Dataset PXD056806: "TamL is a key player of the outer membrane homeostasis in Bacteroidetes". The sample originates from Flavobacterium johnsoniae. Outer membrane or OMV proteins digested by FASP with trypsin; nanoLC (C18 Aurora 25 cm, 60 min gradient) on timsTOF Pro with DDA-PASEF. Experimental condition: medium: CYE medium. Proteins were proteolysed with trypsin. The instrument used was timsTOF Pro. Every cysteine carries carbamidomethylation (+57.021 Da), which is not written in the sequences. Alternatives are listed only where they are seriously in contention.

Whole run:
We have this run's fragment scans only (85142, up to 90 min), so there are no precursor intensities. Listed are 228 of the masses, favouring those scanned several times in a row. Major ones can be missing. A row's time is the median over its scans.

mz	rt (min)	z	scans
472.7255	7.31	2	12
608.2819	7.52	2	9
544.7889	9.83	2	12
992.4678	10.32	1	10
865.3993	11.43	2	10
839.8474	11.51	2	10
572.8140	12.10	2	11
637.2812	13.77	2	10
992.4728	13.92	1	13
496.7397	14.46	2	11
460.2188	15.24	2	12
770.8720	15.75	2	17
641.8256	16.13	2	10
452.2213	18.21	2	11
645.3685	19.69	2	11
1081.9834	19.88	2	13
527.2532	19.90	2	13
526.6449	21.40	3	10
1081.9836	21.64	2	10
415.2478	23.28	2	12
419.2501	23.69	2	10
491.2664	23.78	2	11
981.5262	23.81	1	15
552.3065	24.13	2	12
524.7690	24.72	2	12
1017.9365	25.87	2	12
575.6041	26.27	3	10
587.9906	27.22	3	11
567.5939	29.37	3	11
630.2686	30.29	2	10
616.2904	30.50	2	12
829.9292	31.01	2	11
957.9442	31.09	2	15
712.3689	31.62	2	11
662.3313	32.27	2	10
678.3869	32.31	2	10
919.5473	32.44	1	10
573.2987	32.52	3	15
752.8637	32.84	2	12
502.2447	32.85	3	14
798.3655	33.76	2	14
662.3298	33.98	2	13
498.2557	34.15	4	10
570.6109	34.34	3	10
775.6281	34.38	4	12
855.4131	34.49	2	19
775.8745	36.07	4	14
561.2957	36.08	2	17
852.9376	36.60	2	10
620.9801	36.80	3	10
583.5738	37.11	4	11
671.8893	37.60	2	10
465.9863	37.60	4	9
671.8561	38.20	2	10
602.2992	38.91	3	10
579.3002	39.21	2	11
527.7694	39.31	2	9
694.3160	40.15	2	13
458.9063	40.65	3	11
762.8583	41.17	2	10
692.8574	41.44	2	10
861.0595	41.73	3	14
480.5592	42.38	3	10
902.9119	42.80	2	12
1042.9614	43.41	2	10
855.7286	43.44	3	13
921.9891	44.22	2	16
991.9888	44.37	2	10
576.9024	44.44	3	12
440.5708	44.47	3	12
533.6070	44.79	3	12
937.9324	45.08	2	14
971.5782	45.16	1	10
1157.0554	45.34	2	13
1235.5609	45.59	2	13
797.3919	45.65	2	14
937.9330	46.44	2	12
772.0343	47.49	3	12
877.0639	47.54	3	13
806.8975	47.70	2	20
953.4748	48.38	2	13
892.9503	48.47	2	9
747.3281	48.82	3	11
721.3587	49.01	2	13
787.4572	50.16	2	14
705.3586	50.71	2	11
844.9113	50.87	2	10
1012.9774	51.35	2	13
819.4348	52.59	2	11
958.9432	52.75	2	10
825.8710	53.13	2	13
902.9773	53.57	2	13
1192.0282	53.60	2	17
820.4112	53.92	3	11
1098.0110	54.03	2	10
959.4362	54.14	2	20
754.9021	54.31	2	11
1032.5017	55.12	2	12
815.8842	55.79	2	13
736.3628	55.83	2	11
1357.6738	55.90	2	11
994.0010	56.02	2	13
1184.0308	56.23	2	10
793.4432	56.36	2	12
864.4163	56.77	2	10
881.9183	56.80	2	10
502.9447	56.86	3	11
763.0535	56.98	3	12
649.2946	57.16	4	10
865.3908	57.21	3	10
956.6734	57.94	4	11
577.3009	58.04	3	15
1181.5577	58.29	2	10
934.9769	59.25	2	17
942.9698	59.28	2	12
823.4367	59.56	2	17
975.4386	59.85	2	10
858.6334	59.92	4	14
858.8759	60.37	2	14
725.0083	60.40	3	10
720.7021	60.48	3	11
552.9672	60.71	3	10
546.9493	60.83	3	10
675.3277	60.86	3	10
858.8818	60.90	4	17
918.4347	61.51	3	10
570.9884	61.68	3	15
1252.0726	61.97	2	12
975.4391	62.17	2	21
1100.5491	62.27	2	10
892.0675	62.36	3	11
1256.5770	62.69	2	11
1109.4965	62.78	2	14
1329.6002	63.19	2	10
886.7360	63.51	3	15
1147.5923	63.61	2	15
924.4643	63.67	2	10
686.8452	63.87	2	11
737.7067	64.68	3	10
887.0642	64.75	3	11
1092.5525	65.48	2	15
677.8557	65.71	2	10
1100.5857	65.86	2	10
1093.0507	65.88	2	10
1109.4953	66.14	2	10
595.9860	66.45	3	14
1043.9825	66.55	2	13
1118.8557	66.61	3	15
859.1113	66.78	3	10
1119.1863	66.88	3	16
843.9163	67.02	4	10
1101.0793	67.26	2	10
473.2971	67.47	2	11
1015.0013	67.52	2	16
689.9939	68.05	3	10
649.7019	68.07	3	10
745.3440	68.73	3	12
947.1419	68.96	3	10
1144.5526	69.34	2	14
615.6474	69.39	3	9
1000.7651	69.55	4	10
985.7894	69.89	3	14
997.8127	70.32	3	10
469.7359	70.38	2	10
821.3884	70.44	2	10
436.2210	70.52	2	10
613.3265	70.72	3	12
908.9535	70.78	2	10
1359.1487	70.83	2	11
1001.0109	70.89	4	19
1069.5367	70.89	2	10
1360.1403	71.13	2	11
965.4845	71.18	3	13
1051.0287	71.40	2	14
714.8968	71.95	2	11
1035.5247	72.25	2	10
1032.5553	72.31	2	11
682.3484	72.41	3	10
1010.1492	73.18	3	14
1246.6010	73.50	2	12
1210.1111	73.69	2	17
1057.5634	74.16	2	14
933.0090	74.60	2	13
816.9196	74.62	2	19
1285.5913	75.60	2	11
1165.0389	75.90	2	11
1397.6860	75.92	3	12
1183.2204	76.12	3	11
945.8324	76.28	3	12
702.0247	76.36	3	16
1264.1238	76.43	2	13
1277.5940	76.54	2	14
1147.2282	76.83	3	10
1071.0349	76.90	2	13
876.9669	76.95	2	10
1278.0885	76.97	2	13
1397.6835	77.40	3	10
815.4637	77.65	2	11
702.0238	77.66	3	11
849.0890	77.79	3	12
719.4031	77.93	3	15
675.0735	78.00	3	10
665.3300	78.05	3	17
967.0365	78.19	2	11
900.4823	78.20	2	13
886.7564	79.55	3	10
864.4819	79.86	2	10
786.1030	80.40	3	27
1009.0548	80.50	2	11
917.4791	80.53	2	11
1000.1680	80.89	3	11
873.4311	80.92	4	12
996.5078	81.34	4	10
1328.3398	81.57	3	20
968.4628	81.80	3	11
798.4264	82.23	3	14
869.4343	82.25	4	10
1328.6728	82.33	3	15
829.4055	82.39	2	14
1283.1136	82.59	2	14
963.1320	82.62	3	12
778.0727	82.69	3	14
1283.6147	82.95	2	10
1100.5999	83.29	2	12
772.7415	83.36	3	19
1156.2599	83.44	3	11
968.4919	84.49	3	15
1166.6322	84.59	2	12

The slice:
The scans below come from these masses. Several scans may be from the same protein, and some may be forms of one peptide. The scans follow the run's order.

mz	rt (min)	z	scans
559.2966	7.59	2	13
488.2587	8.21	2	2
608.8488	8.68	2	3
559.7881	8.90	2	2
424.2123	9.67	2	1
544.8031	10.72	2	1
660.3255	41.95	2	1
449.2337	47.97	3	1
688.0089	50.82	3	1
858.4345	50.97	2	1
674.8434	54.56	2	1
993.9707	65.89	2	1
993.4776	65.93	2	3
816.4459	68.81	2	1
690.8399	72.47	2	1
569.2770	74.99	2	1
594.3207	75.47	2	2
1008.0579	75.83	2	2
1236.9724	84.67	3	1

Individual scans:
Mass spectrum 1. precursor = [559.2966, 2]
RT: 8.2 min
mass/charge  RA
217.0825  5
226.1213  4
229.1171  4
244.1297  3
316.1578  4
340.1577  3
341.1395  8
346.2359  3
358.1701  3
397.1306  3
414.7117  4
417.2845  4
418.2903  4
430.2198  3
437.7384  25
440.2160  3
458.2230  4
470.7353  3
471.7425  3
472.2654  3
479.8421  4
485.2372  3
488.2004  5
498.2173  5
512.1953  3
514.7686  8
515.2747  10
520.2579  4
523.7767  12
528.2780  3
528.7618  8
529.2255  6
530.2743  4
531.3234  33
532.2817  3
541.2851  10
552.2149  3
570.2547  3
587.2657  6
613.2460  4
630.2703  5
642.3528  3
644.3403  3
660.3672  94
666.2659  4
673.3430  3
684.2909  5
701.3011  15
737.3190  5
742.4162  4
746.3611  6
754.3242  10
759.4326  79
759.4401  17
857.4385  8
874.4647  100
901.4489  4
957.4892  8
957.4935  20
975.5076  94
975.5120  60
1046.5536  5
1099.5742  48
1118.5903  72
Interpretation: AATDVENAAKK
Posterior probability: 0.99
From: Late embryogenesis abundant protein (SAMN05444388_101126, A0A1M6RQP1)
Fragment matches: 874.4647: y8+; 660.3672: y6+; 759.4326: y7+; 975.5120: y9+; 531.3234: y5+; 437.7384: y8++; 957.4935: y9-H2O+; 701.3011: b7+; 523.7767: y10++; 754.3242: b8-H2O+; 515.2747: y10-H2O++ iso1; 514.7686: y10-H2O++; 857.4385: y8-NH3+; 341.1395: b4-H2O+; 587.2657: b6+; 684.2909: b7-NH3+; 217.0825: internal TD; 1046.5536: y10+; 742.4162: y7-NH3+; 458.2230: b5+; 229.1171: internal VE; 417.2845: y4+; 226.1213: b3-H2O+; 440.2160: b5-H2O+; 642.3528: y6-H2O+; 244.1297: b3+

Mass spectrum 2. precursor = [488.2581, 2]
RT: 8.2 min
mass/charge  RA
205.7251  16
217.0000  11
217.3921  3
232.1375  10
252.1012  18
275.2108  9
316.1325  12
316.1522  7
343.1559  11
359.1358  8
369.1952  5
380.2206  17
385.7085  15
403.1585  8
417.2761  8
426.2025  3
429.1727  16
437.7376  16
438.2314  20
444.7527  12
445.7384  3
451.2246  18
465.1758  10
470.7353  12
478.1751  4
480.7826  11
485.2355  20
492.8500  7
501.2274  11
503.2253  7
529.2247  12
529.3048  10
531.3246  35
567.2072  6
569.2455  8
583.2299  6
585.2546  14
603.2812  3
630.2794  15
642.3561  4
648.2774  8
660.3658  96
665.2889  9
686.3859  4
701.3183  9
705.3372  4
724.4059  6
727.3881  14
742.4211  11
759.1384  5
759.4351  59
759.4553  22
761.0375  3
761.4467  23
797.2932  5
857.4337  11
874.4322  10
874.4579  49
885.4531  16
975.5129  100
Against scan 1, the neutral mass is about 142.08 Da lighter. The peaks in common include scan 1's y4+, y5+, y6+, y7+, y8+ and y8++. Moved by the same mass: scan 1's b5+ to 316.1522 (b3+ here).
Interpretation: TDVENAAKK
Posterior probability: 0.99
From: Late embryogenesis abundant protein (SAMN05444388_101126, A0A1M6RQP1)
Fragment matches: 975.5129: precursor+; 660.3658: y6+; 759.4351: y7+; 874.4579: y8+; 531.3246: y5+; 380.2206: y7++; 437.7376: y8++; 630.2794: b6+; 857.4337: y8-NH3+; 742.4211: y7-NH3+; 275.2108: y2+; 701.3183: b7+; 417.2761: y4+; 316.1522: b3+; 642.3561: y6-H2O+

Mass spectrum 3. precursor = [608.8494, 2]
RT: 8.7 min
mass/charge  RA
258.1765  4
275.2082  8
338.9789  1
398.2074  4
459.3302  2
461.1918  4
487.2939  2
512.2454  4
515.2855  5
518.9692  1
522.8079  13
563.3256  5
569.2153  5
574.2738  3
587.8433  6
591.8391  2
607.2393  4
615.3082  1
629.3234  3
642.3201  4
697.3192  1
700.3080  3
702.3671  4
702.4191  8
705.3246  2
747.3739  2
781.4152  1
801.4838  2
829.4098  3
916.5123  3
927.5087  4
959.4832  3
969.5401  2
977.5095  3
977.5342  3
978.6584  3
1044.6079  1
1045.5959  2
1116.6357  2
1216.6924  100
Interpretation: TAKDVNEALKK
Posterior probability: 0.99
From: Late embryogenesis abundant protein (SAMN05444388_101126, A0A1M6RQP1)
Fragment matches: 1216.6924: precursor+; 522.8079: y9++; 275.2082: y2+; 702.4191: y6+; 515.2855: b5+; 398.2074: b4-H2O+; 629.3234: b6+; 916.5123: y8+; 829.4098: b8+; 459.3302: y4+; 801.4838: y7+; 1044.6079: y9+

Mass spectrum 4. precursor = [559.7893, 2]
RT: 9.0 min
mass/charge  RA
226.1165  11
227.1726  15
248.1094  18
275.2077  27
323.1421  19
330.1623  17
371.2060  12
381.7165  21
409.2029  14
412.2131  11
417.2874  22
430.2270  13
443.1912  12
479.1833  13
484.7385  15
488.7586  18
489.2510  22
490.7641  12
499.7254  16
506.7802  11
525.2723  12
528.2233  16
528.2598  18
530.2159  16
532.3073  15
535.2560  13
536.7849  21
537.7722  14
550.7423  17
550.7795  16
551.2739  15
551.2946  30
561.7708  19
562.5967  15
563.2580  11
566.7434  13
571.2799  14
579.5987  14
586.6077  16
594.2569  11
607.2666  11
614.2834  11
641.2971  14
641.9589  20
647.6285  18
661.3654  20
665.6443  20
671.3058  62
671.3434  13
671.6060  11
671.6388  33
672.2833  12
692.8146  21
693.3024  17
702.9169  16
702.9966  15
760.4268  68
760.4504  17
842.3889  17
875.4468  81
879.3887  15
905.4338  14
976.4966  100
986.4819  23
Relative to scan 1, the neutral mass is about 0.99 Da heavier. The peaks in common include that scan's y4+. Shifted by that mass: that scan's y5+ to 532.3073, y7+ to 760.4268, y8+ to 875.4468, y9+ to 976.4966.
Interpretation: AATDVEN[Deamidated]AAKK
Posterior probability: 0.98
From: Late embryogenesis abundant protein (SAMN05444388_101126, A0A1M6RQP1)
Fragment matches: 976.4966: y9+; 875.4468: y8+; 760.4268: y7+; 275.2077: y2+; 417.2874: y4+; 488.7586: y9++; 550.7795: precursor-H2O++; 532.3073: y5+; 551.2739: precursor-NH3++; 226.1165: b3-H2O+

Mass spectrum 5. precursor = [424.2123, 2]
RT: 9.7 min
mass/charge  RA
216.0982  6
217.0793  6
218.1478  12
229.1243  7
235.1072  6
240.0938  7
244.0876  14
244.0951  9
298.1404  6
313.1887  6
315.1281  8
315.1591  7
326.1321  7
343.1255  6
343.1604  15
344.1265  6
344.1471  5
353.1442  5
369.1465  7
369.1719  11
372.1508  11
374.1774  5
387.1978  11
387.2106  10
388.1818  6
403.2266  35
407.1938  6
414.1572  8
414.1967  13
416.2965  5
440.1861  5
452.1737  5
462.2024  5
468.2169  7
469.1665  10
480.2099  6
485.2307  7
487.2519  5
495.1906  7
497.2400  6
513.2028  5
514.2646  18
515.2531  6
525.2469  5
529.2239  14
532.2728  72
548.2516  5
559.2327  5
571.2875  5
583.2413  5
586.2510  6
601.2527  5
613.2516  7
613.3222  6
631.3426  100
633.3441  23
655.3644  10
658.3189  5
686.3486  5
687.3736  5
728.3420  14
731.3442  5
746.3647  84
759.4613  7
Against scan 2, the neutral mass is about 128.09 Da lighter. Shifted by that mass: scan 2's y5+ to 403.2266 (y4+ here), y6+ to 532.2728 (y5+ here), y7+ to 631.3426 (y6+ here), y8+ to 746.3647 (y7+ here).
Interpretation: TDVENAAK
Posterior probability: 0.99
From: Late embryogenesis abundant protein (SAMN05444388_101126, A0A1M6RQP1)
Fragment matches: 631.3426: y6+; 746.3647: y7+; 532.2728: y5+; 403.2266: y4+; 514.2646: y5-H2O+; 343.1604: internal VEN; 728.3420: y7-H2O+; 414.1967: internal VENA; 218.1478: y2+; 315.1281: internal ENA; 613.2516: b6-NH3+; 515.2531: y5-NH3+; 217.0793: b2+; 613.3222: y6-H2O+; 298.1404: b3-H2O+; 559.2327: b5+

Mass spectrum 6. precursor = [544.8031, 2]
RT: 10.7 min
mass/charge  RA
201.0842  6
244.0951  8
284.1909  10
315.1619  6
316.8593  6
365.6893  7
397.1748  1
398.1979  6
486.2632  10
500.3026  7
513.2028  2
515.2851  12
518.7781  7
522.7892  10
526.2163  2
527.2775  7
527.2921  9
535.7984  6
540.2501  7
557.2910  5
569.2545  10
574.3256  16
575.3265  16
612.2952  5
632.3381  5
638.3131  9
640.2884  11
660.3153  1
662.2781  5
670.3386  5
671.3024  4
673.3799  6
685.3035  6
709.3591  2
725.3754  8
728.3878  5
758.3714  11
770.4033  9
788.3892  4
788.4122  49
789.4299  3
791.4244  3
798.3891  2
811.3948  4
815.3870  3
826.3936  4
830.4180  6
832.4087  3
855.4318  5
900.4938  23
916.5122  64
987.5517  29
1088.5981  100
Against scan 3, the neutral mass is about 128.09 Da lighter. The peaks in common include scan 3's b5+. Moved by the same mass: that scan's y6+ to 574.3256 (y5+ here), y7+ to 673.3799 (y6+ here), y8+ to 788.4122 (y7+ here), y9+ to 916.5122 (y8+ here).
Interpretation: TAKDVNEALK
Posterior probability: 0.99
From: Late embryogenesis abundant protein (SAMN05444388_101126, A0A1M6RQP1)
Fragment matches: 1088.5981: precursor+; 916.5122: y8+; 788.4122: y7+; 987.5517: y9+; 574.3256: y5+; 515.2851: b5+; 758.3714: b7+; 770.4033: y7-H2O+; 244.0951: internal NE; 673.3799: y6+; 315.1619: b6++; 398.1979: b4-H2O+; 535.7984: precursor-H2O++; 557.2910: y5-NH3+; 612.2952: b6-NH3+; 811.3948: b8-H2O+

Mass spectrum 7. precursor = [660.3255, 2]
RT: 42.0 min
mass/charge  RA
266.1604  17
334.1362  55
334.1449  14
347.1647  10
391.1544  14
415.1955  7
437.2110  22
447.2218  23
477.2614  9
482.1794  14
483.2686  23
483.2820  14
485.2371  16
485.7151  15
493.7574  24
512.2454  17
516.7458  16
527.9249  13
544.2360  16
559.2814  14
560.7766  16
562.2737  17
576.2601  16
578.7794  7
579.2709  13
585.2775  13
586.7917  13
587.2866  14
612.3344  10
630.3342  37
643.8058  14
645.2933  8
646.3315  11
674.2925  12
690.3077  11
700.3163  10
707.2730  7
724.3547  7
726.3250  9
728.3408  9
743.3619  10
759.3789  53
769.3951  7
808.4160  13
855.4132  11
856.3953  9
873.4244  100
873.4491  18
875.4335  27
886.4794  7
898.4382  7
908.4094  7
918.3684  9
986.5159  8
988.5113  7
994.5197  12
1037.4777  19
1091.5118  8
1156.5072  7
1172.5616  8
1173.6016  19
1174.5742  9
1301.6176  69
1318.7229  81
Interpretation: FGELNEFAQHK
Posterior probability: 0.99
From: Aspartate--tRNA ligase (aspS, A5FKJ2)
Fragment matches: 873.4244: y7+; 334.1362: b3+; 759.3789: y6+; 630.3342: y5+; 493.7574: y8++; 483.2686: y4+; 447.2218: b4+; 437.2110: y7++; 266.1604: y2-H2O+; 544.2360: b5-NH3+; 485.2371: y8-NH3++; 586.7917: y10++; 690.3077: b6+; 855.4132: y7-H2O+; 856.3953: y7-NH3+; 986.5159: y8+; 1172.5616: y10+; 908.4094: b8+; 1156.5072: b10-NH3+

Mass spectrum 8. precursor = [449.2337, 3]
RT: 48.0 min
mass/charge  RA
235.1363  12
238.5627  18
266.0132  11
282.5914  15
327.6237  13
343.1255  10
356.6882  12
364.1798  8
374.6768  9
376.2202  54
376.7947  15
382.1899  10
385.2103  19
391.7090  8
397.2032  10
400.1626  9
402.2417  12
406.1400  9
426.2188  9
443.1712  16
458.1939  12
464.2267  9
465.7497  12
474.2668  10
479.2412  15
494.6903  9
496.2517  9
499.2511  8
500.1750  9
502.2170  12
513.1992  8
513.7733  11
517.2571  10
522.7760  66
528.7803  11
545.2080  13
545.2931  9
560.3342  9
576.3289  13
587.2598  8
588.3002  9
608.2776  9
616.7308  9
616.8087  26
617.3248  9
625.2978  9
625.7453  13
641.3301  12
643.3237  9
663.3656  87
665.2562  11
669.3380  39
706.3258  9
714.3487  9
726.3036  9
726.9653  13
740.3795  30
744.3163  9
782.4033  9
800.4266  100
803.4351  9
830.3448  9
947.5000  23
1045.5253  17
Interpretation: LGMPFHSSIAASK
Posterior probability: 0.99
From: Short-chain dehydrogenase/reductase SDR (Fjoh_3742, A5FDG5)
Fragment matches: 800.4266: y8+; 663.3656: y7+; 522.7760: y10++; 376.2202: y4+; 669.3380: internal PFHSSI; 616.8087: y12++; 947.5000: y9+; 576.3289: y6+; 513.7733: y10-H2O++; 382.1899: internal PFH; 588.3002: y11++; 782.4033: y8-H2O+; 391.7090: y8-H2O++

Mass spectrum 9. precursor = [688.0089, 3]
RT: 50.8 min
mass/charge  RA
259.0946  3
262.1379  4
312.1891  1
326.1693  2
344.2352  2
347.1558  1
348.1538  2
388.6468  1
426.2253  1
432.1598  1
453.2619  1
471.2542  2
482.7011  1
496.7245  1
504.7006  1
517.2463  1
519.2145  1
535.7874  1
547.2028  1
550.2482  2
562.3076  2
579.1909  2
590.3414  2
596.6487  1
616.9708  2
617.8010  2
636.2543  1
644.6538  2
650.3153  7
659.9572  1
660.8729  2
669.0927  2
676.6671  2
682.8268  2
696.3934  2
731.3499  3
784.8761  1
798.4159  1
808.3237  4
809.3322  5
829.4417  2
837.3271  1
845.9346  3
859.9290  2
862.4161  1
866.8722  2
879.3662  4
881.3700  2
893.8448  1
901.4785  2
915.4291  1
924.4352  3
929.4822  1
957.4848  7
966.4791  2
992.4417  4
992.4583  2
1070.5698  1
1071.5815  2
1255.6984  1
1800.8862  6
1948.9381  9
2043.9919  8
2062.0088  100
Interpretation: LTEEKIDQIIADCRDDK
Posterior probability: 0.99
From: NADH dehydrogenase subunit E (nuoE, A5FKI6)
Fragment matches: 2062.0088: precursor+; 1948.9381: y16+; 650.3153: y16+++; 957.4848: b8+; 1800.8862: b15+; 879.3662: y7+; 262.1379: y2+; 992.4417: y8+; 808.3237: y6+; 924.4352: y15++; 731.3499: y12++; 859.9290: y14++; 696.3934: b6-H2O+; 326.1693: b3-H2O+; 829.4417: b7+; 496.7245: y8++; 535.7874: b9++; 347.1558: y5++; 1070.5698: b9+; 915.4291: y15-H2O++

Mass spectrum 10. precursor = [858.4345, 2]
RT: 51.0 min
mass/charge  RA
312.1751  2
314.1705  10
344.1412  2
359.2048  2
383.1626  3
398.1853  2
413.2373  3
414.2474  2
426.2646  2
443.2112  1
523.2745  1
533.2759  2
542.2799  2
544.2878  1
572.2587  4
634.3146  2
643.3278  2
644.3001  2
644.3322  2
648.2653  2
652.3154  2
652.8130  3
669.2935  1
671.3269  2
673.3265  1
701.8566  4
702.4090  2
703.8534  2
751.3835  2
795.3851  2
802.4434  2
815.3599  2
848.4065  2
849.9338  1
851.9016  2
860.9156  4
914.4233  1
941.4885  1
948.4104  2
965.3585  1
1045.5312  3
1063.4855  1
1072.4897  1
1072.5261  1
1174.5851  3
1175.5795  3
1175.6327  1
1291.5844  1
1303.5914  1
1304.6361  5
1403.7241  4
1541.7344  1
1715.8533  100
Interpretation: DVVVEENETYIIHR
Posterior probability: 0.99
From: DUF3857 domain-containing protein (Fjoh_1568, A5FJM6)
Fragment matches: 1715.8533: precursor+; 314.1705: b3+; 701.8566: y11++; 413.2373: b4+; 1174.5851: y9+; 1175.5795: y9+ iso1; 652.8130: y10++ iso1; 1045.5312: y8+; 542.2799: b5+; 671.3269: b6+; 312.1751: y2+; 751.3835: y12++; 802.4434: y6+; 652.3154: y10++; 643.3278: a6+; 523.2745: y8++; 1291.5844: b11+; 849.9338: precursor-NH3++; 914.4233: b8+; 1541.7344: b13+

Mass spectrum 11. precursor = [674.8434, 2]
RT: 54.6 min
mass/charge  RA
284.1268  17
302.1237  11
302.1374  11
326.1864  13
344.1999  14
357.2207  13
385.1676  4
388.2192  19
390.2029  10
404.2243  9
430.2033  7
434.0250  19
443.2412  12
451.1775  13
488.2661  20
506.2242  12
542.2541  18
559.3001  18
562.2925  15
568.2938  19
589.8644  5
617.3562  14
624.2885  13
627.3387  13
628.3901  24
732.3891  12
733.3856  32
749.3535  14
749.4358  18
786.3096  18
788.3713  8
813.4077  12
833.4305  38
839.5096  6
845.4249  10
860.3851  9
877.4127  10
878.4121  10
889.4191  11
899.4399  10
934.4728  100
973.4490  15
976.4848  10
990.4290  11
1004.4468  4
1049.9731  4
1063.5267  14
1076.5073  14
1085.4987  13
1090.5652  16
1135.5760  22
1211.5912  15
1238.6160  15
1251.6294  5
Interpretation: VDSLTTDIEEVK
Posterior probability: 0.99
From: Late embryogenesis abundant protein (SAMN05444388_101126, A0A1M6RQP1)
Fragment matches: 934.4728: y8+; 833.4305: y7+; 559.3001: y10-NH3++; 284.1268: b3-H2O+; 617.3562: y5+; 357.2207: y3-H2O+; 1085.4987: b10-H2O+; 732.3891: y6+; 302.1374: b3+; 845.4249: b8+

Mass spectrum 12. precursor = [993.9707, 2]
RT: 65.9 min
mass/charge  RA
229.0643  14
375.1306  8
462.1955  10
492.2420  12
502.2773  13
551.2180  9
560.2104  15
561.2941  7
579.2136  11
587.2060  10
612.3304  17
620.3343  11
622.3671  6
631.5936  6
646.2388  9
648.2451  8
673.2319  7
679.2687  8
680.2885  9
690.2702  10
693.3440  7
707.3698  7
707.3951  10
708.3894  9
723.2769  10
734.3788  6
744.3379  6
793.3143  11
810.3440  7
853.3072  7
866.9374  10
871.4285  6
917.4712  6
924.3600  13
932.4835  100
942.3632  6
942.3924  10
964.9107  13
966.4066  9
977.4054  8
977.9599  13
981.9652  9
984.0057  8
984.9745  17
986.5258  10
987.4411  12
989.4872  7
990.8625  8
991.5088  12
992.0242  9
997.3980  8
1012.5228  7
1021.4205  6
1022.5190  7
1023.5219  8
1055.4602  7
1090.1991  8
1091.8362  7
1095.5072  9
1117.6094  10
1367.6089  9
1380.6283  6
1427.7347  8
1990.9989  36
Interpretation: not identified

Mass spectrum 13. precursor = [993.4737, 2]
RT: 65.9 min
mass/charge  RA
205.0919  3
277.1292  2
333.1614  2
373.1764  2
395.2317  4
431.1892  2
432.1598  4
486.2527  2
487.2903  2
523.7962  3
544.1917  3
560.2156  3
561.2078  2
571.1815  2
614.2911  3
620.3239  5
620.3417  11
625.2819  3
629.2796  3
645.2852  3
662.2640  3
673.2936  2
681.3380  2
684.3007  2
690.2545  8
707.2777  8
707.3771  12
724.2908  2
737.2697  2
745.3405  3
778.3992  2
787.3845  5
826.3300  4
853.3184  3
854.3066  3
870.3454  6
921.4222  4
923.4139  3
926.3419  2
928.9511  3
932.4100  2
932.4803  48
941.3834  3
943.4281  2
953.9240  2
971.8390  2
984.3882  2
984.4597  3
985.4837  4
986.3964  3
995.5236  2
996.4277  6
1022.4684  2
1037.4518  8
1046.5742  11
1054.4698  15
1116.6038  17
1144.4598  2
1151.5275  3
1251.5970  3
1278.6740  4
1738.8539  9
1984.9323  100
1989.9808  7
Interpretation: MNEGQFYALPQSPQTFK
Posterior probability: 0.99
From: Aspartate--tRNA ligase (aspS, A5FKJ2)
Fragment matches: 932.4803: y8+; 1116.6038: y10+; 1054.4698: b9+; 707.3771: y6+; 620.3417: y5+; 1037.4518: b9-NH3+; 690.2545: b6-NH3+; 707.2777: b6+; 870.3454: b7+; 432.1598: b4+; 395.2317: y3+; 1151.5275: b10+; 560.2156: b5+; 984.4597: precursor-H2O++; 941.3834: b8+; 853.3184: b7-NH3+

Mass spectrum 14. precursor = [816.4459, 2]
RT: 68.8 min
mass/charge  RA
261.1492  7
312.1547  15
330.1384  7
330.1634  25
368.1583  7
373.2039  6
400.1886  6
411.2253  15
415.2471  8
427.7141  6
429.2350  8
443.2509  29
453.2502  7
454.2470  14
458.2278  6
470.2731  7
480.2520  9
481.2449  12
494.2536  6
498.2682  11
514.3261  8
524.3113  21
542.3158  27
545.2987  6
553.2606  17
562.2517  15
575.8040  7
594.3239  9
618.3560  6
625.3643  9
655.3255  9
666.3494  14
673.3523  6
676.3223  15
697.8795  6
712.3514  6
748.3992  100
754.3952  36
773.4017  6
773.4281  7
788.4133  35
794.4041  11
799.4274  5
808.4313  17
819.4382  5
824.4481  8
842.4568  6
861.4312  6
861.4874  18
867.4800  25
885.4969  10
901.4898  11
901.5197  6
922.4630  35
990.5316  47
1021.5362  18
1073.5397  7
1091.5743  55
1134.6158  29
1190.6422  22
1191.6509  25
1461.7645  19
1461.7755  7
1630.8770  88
Interpretation: GIGNGVLVQQLENYK
Posterior probability: 0.99
From: Short-chain dehydrogenase/reductase SDR (Fjoh_3742, A5FDG5)
Fragment matches: 922.4630: y7+; 1134.6158: y9+; 1191.6509: b12-NH3+; 1190.6422: b12-H2O+; 1461.7645: y13+; 1021.5362: y8+; 553.2606: y4+; 666.3494: y5+; 481.2449: b6-NH3+; 794.4041: y6+; 498.2682: b6+; 594.3239: b7-NH3+; 480.2520: b6-H2O+; 470.2731: a6+

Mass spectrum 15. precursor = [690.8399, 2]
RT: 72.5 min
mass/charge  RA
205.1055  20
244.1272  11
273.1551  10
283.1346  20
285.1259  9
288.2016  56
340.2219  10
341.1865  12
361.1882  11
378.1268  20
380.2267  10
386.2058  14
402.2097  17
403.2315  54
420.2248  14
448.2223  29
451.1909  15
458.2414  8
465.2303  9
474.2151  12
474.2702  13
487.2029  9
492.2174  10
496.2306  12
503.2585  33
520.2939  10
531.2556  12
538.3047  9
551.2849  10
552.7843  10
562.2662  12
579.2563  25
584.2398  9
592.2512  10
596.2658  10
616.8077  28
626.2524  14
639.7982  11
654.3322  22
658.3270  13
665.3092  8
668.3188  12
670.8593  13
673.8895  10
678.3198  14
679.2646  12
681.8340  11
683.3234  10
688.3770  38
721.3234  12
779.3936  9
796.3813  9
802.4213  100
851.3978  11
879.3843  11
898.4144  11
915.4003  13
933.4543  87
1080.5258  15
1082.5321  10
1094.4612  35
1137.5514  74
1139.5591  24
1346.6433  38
Interpretation: DKGFMNWVDLR
Posterior probability: 0.99
From: Aspartate--tRNA ligase (aspS, A5FKJ2)
Fragment matches: 802.4213: y6+; 933.4543: y7+; 1137.5514: y9+; 288.2016: y2+; 403.2315: y3+; 688.3770: y5+; 448.2223: b4+; 579.2563: b5+; 283.1346: b3-H2O+; 1080.5258: y8+; 386.2058: y3-NH3+; 420.2248: a4+; 681.8340: precursor-H2O++; 879.3843: b7+; 244.1272: b2+; 273.1551: a3+

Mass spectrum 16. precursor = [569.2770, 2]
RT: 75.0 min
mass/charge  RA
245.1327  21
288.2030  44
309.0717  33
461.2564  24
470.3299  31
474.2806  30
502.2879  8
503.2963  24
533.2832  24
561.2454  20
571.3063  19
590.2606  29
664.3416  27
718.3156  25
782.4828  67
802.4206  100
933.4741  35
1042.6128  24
Relative to scan 15, the neutral mass is about 243.13 Da lighter. Shared peaks include scan 15's y2+, y6+ and y7+.
Interpretation: GFMNWVDLR
Posterior probability: 0.90
From: Aspartate--tRNA ligase (aspS, A5FKJ2)
Fragment matches: 802.4206: y6+; 288.2030: y2+; 933.4741: y7+; 718.3156: b6-NH3+

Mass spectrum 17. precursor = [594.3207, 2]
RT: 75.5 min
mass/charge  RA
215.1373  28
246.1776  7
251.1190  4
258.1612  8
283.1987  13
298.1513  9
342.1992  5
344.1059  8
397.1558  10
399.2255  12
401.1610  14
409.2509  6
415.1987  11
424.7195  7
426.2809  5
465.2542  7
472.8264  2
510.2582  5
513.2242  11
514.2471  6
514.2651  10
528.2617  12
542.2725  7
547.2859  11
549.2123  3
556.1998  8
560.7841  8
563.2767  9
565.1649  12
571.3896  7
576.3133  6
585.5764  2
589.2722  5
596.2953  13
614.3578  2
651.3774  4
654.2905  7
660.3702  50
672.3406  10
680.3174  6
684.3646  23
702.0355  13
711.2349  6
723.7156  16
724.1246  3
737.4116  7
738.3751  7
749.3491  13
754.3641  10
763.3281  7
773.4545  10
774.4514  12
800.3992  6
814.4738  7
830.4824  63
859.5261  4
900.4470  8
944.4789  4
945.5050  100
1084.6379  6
Interpretation: EIDGLIDWVK
Posterior probability: 0.99
From: Aspartate--tRNA ligase (aspS, A5FKJ2)
Fragment matches: 945.5050: y8+; 830.4824: y7+; 660.3702: y5+; 215.1373: a2+; 399.2255: internal IDGL; 528.2617: b5+; 547.2859: y4+; 415.1987: internal IDW; 514.2651: internal IDWV; 773.4545: y6+; 738.3751: b7-H2O+; 246.1776: y2+; 342.1992: internal LID; 510.2582: b5-H2O+

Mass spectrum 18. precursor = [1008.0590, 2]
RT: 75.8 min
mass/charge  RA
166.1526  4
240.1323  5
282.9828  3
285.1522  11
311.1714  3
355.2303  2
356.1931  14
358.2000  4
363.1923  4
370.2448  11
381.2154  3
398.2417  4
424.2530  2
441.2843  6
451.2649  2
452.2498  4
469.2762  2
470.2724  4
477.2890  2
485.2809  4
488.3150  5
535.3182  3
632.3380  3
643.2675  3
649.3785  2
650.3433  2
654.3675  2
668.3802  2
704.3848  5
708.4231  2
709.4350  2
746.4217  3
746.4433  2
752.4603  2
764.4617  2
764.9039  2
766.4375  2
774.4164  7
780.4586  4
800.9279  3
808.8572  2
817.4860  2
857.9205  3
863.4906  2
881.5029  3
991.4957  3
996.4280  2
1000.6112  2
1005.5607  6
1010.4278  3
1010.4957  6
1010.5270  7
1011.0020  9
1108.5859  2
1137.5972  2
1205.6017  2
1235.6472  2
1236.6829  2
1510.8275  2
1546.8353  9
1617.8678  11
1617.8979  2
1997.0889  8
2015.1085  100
Interpretation: INGIAPTITETSLSESILR
Posterior probability: 0.99
From: Short-chain dehydrogenase/reductase SDR (Fjoh_3742, A5FDG5)
Fragment matches: 2015.1085: precursor+; 356.1931: internal NGIA; 370.2448: a4+; 1617.8678: y15+; 285.1522: b3+; 1546.8353: y14+; 1005.5607: y9+; 441.2843: a5+; 704.3848: y6+; 488.3150: y4+; 452.2498: b5-NH3+; 780.4586: b8+; 398.2417: b4+; 381.2154: b4-NH3+; 881.5029: b9+; 800.9279: y15-NH3++; 469.2762: b5+; 863.4906: b9-H2O+; 1235.6472: y11+; 764.9039: y14-H2O++; 649.3785: b7-H2O+; 650.3433: b7-NH3+; 752.4603: a8+; 817.4860: y7+; 451.2649: b5-H2O+

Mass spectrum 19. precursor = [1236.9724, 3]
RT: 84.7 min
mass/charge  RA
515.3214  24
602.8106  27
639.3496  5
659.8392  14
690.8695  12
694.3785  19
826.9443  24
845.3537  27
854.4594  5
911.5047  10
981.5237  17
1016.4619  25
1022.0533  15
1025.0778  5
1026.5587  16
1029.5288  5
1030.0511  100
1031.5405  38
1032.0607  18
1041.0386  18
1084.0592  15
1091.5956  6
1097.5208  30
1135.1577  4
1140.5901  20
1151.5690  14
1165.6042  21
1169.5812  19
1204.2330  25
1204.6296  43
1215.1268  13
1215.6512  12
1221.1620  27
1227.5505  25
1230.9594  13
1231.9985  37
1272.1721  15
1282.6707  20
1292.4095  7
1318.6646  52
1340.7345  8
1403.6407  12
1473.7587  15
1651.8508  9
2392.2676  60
Interpretation: no peptide assigned

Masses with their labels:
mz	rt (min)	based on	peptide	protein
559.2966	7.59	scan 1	AATDVENAAKK	Late embryogenesis abundant protein (A0A1M6RQP1)
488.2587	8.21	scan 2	TDVENAAKK	Late embryogenesis abundant protein (A0A1M6RQP1)
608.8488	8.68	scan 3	TAKDVNEALKK	Late embryogenesis abundant protein (A0A1M6RQP1)
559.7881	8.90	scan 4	AATDVEN[Deamidated]AAKK	Late embryogenesis abundant protein (A0A1M6RQP1)
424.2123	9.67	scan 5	TDVENAAK	Late embryogenesis abundant protein (A0A1M6RQP1)
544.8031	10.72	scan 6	TAKDVNEALK	Late embryogenesis abundant protein (A0A1M6RQP1)
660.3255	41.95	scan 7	FGELNEFAQHK	aspS
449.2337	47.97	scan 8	LGMPFHSSIAASK	Short-chain dehydrogenase/reductase SDR (A5FDG5)
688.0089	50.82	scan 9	LTEEKIDQIIADCRDDK	nuoE
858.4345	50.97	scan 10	DVVVEENETYIIHR	DUF3857 domain-containing protein (A5FJM6)
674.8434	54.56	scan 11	VDSLTTDIEEVK	Late embryogenesis abundant protein (A0A1M6RQP1)
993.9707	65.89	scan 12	unassigned	-
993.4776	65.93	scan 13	MNEGQFYALPQSPQTFK	aspS
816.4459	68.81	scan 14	GIGNGVLVQQLENYK	Short-chain dehydrogenase/reductase SDR (A5FDG5)
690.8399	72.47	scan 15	DKGFMNWVDLR	aspS
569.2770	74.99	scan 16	GFMNWVDLR	aspS
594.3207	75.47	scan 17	EIDGLIDWVK	aspS
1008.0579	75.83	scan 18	INGIAPTITETSLSESILR	Short-chain dehydrogenase/reductase SDR (A5FDG5)
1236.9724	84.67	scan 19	unassigned	-

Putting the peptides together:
- Scans 1, 2, 3, 4, 5, 6 and 11: 6 peptides of Late embryogenesis abundant protein (SAMN05444388_101126, A0A1M6RQP1). These scans cover residues 39-50, 82-92 and 122-132 of its 132 residues.
- Scans 7, 13, 15, 16 and 17: 5 peptides of Aspartate--tRNA ligase (aspS, A5FKJ2). These scans cover residues 30-40, 185-201, 295-305 and 331-340 of its 583 residues.
- Scans 8, 14 and 18: 3 peptides of Short-chain dehydrogenase/reductase SDR (Fjoh_3742, A5FDG5). These scans cover residues 12-26, 123-135 and 155-173 of its 227 residues.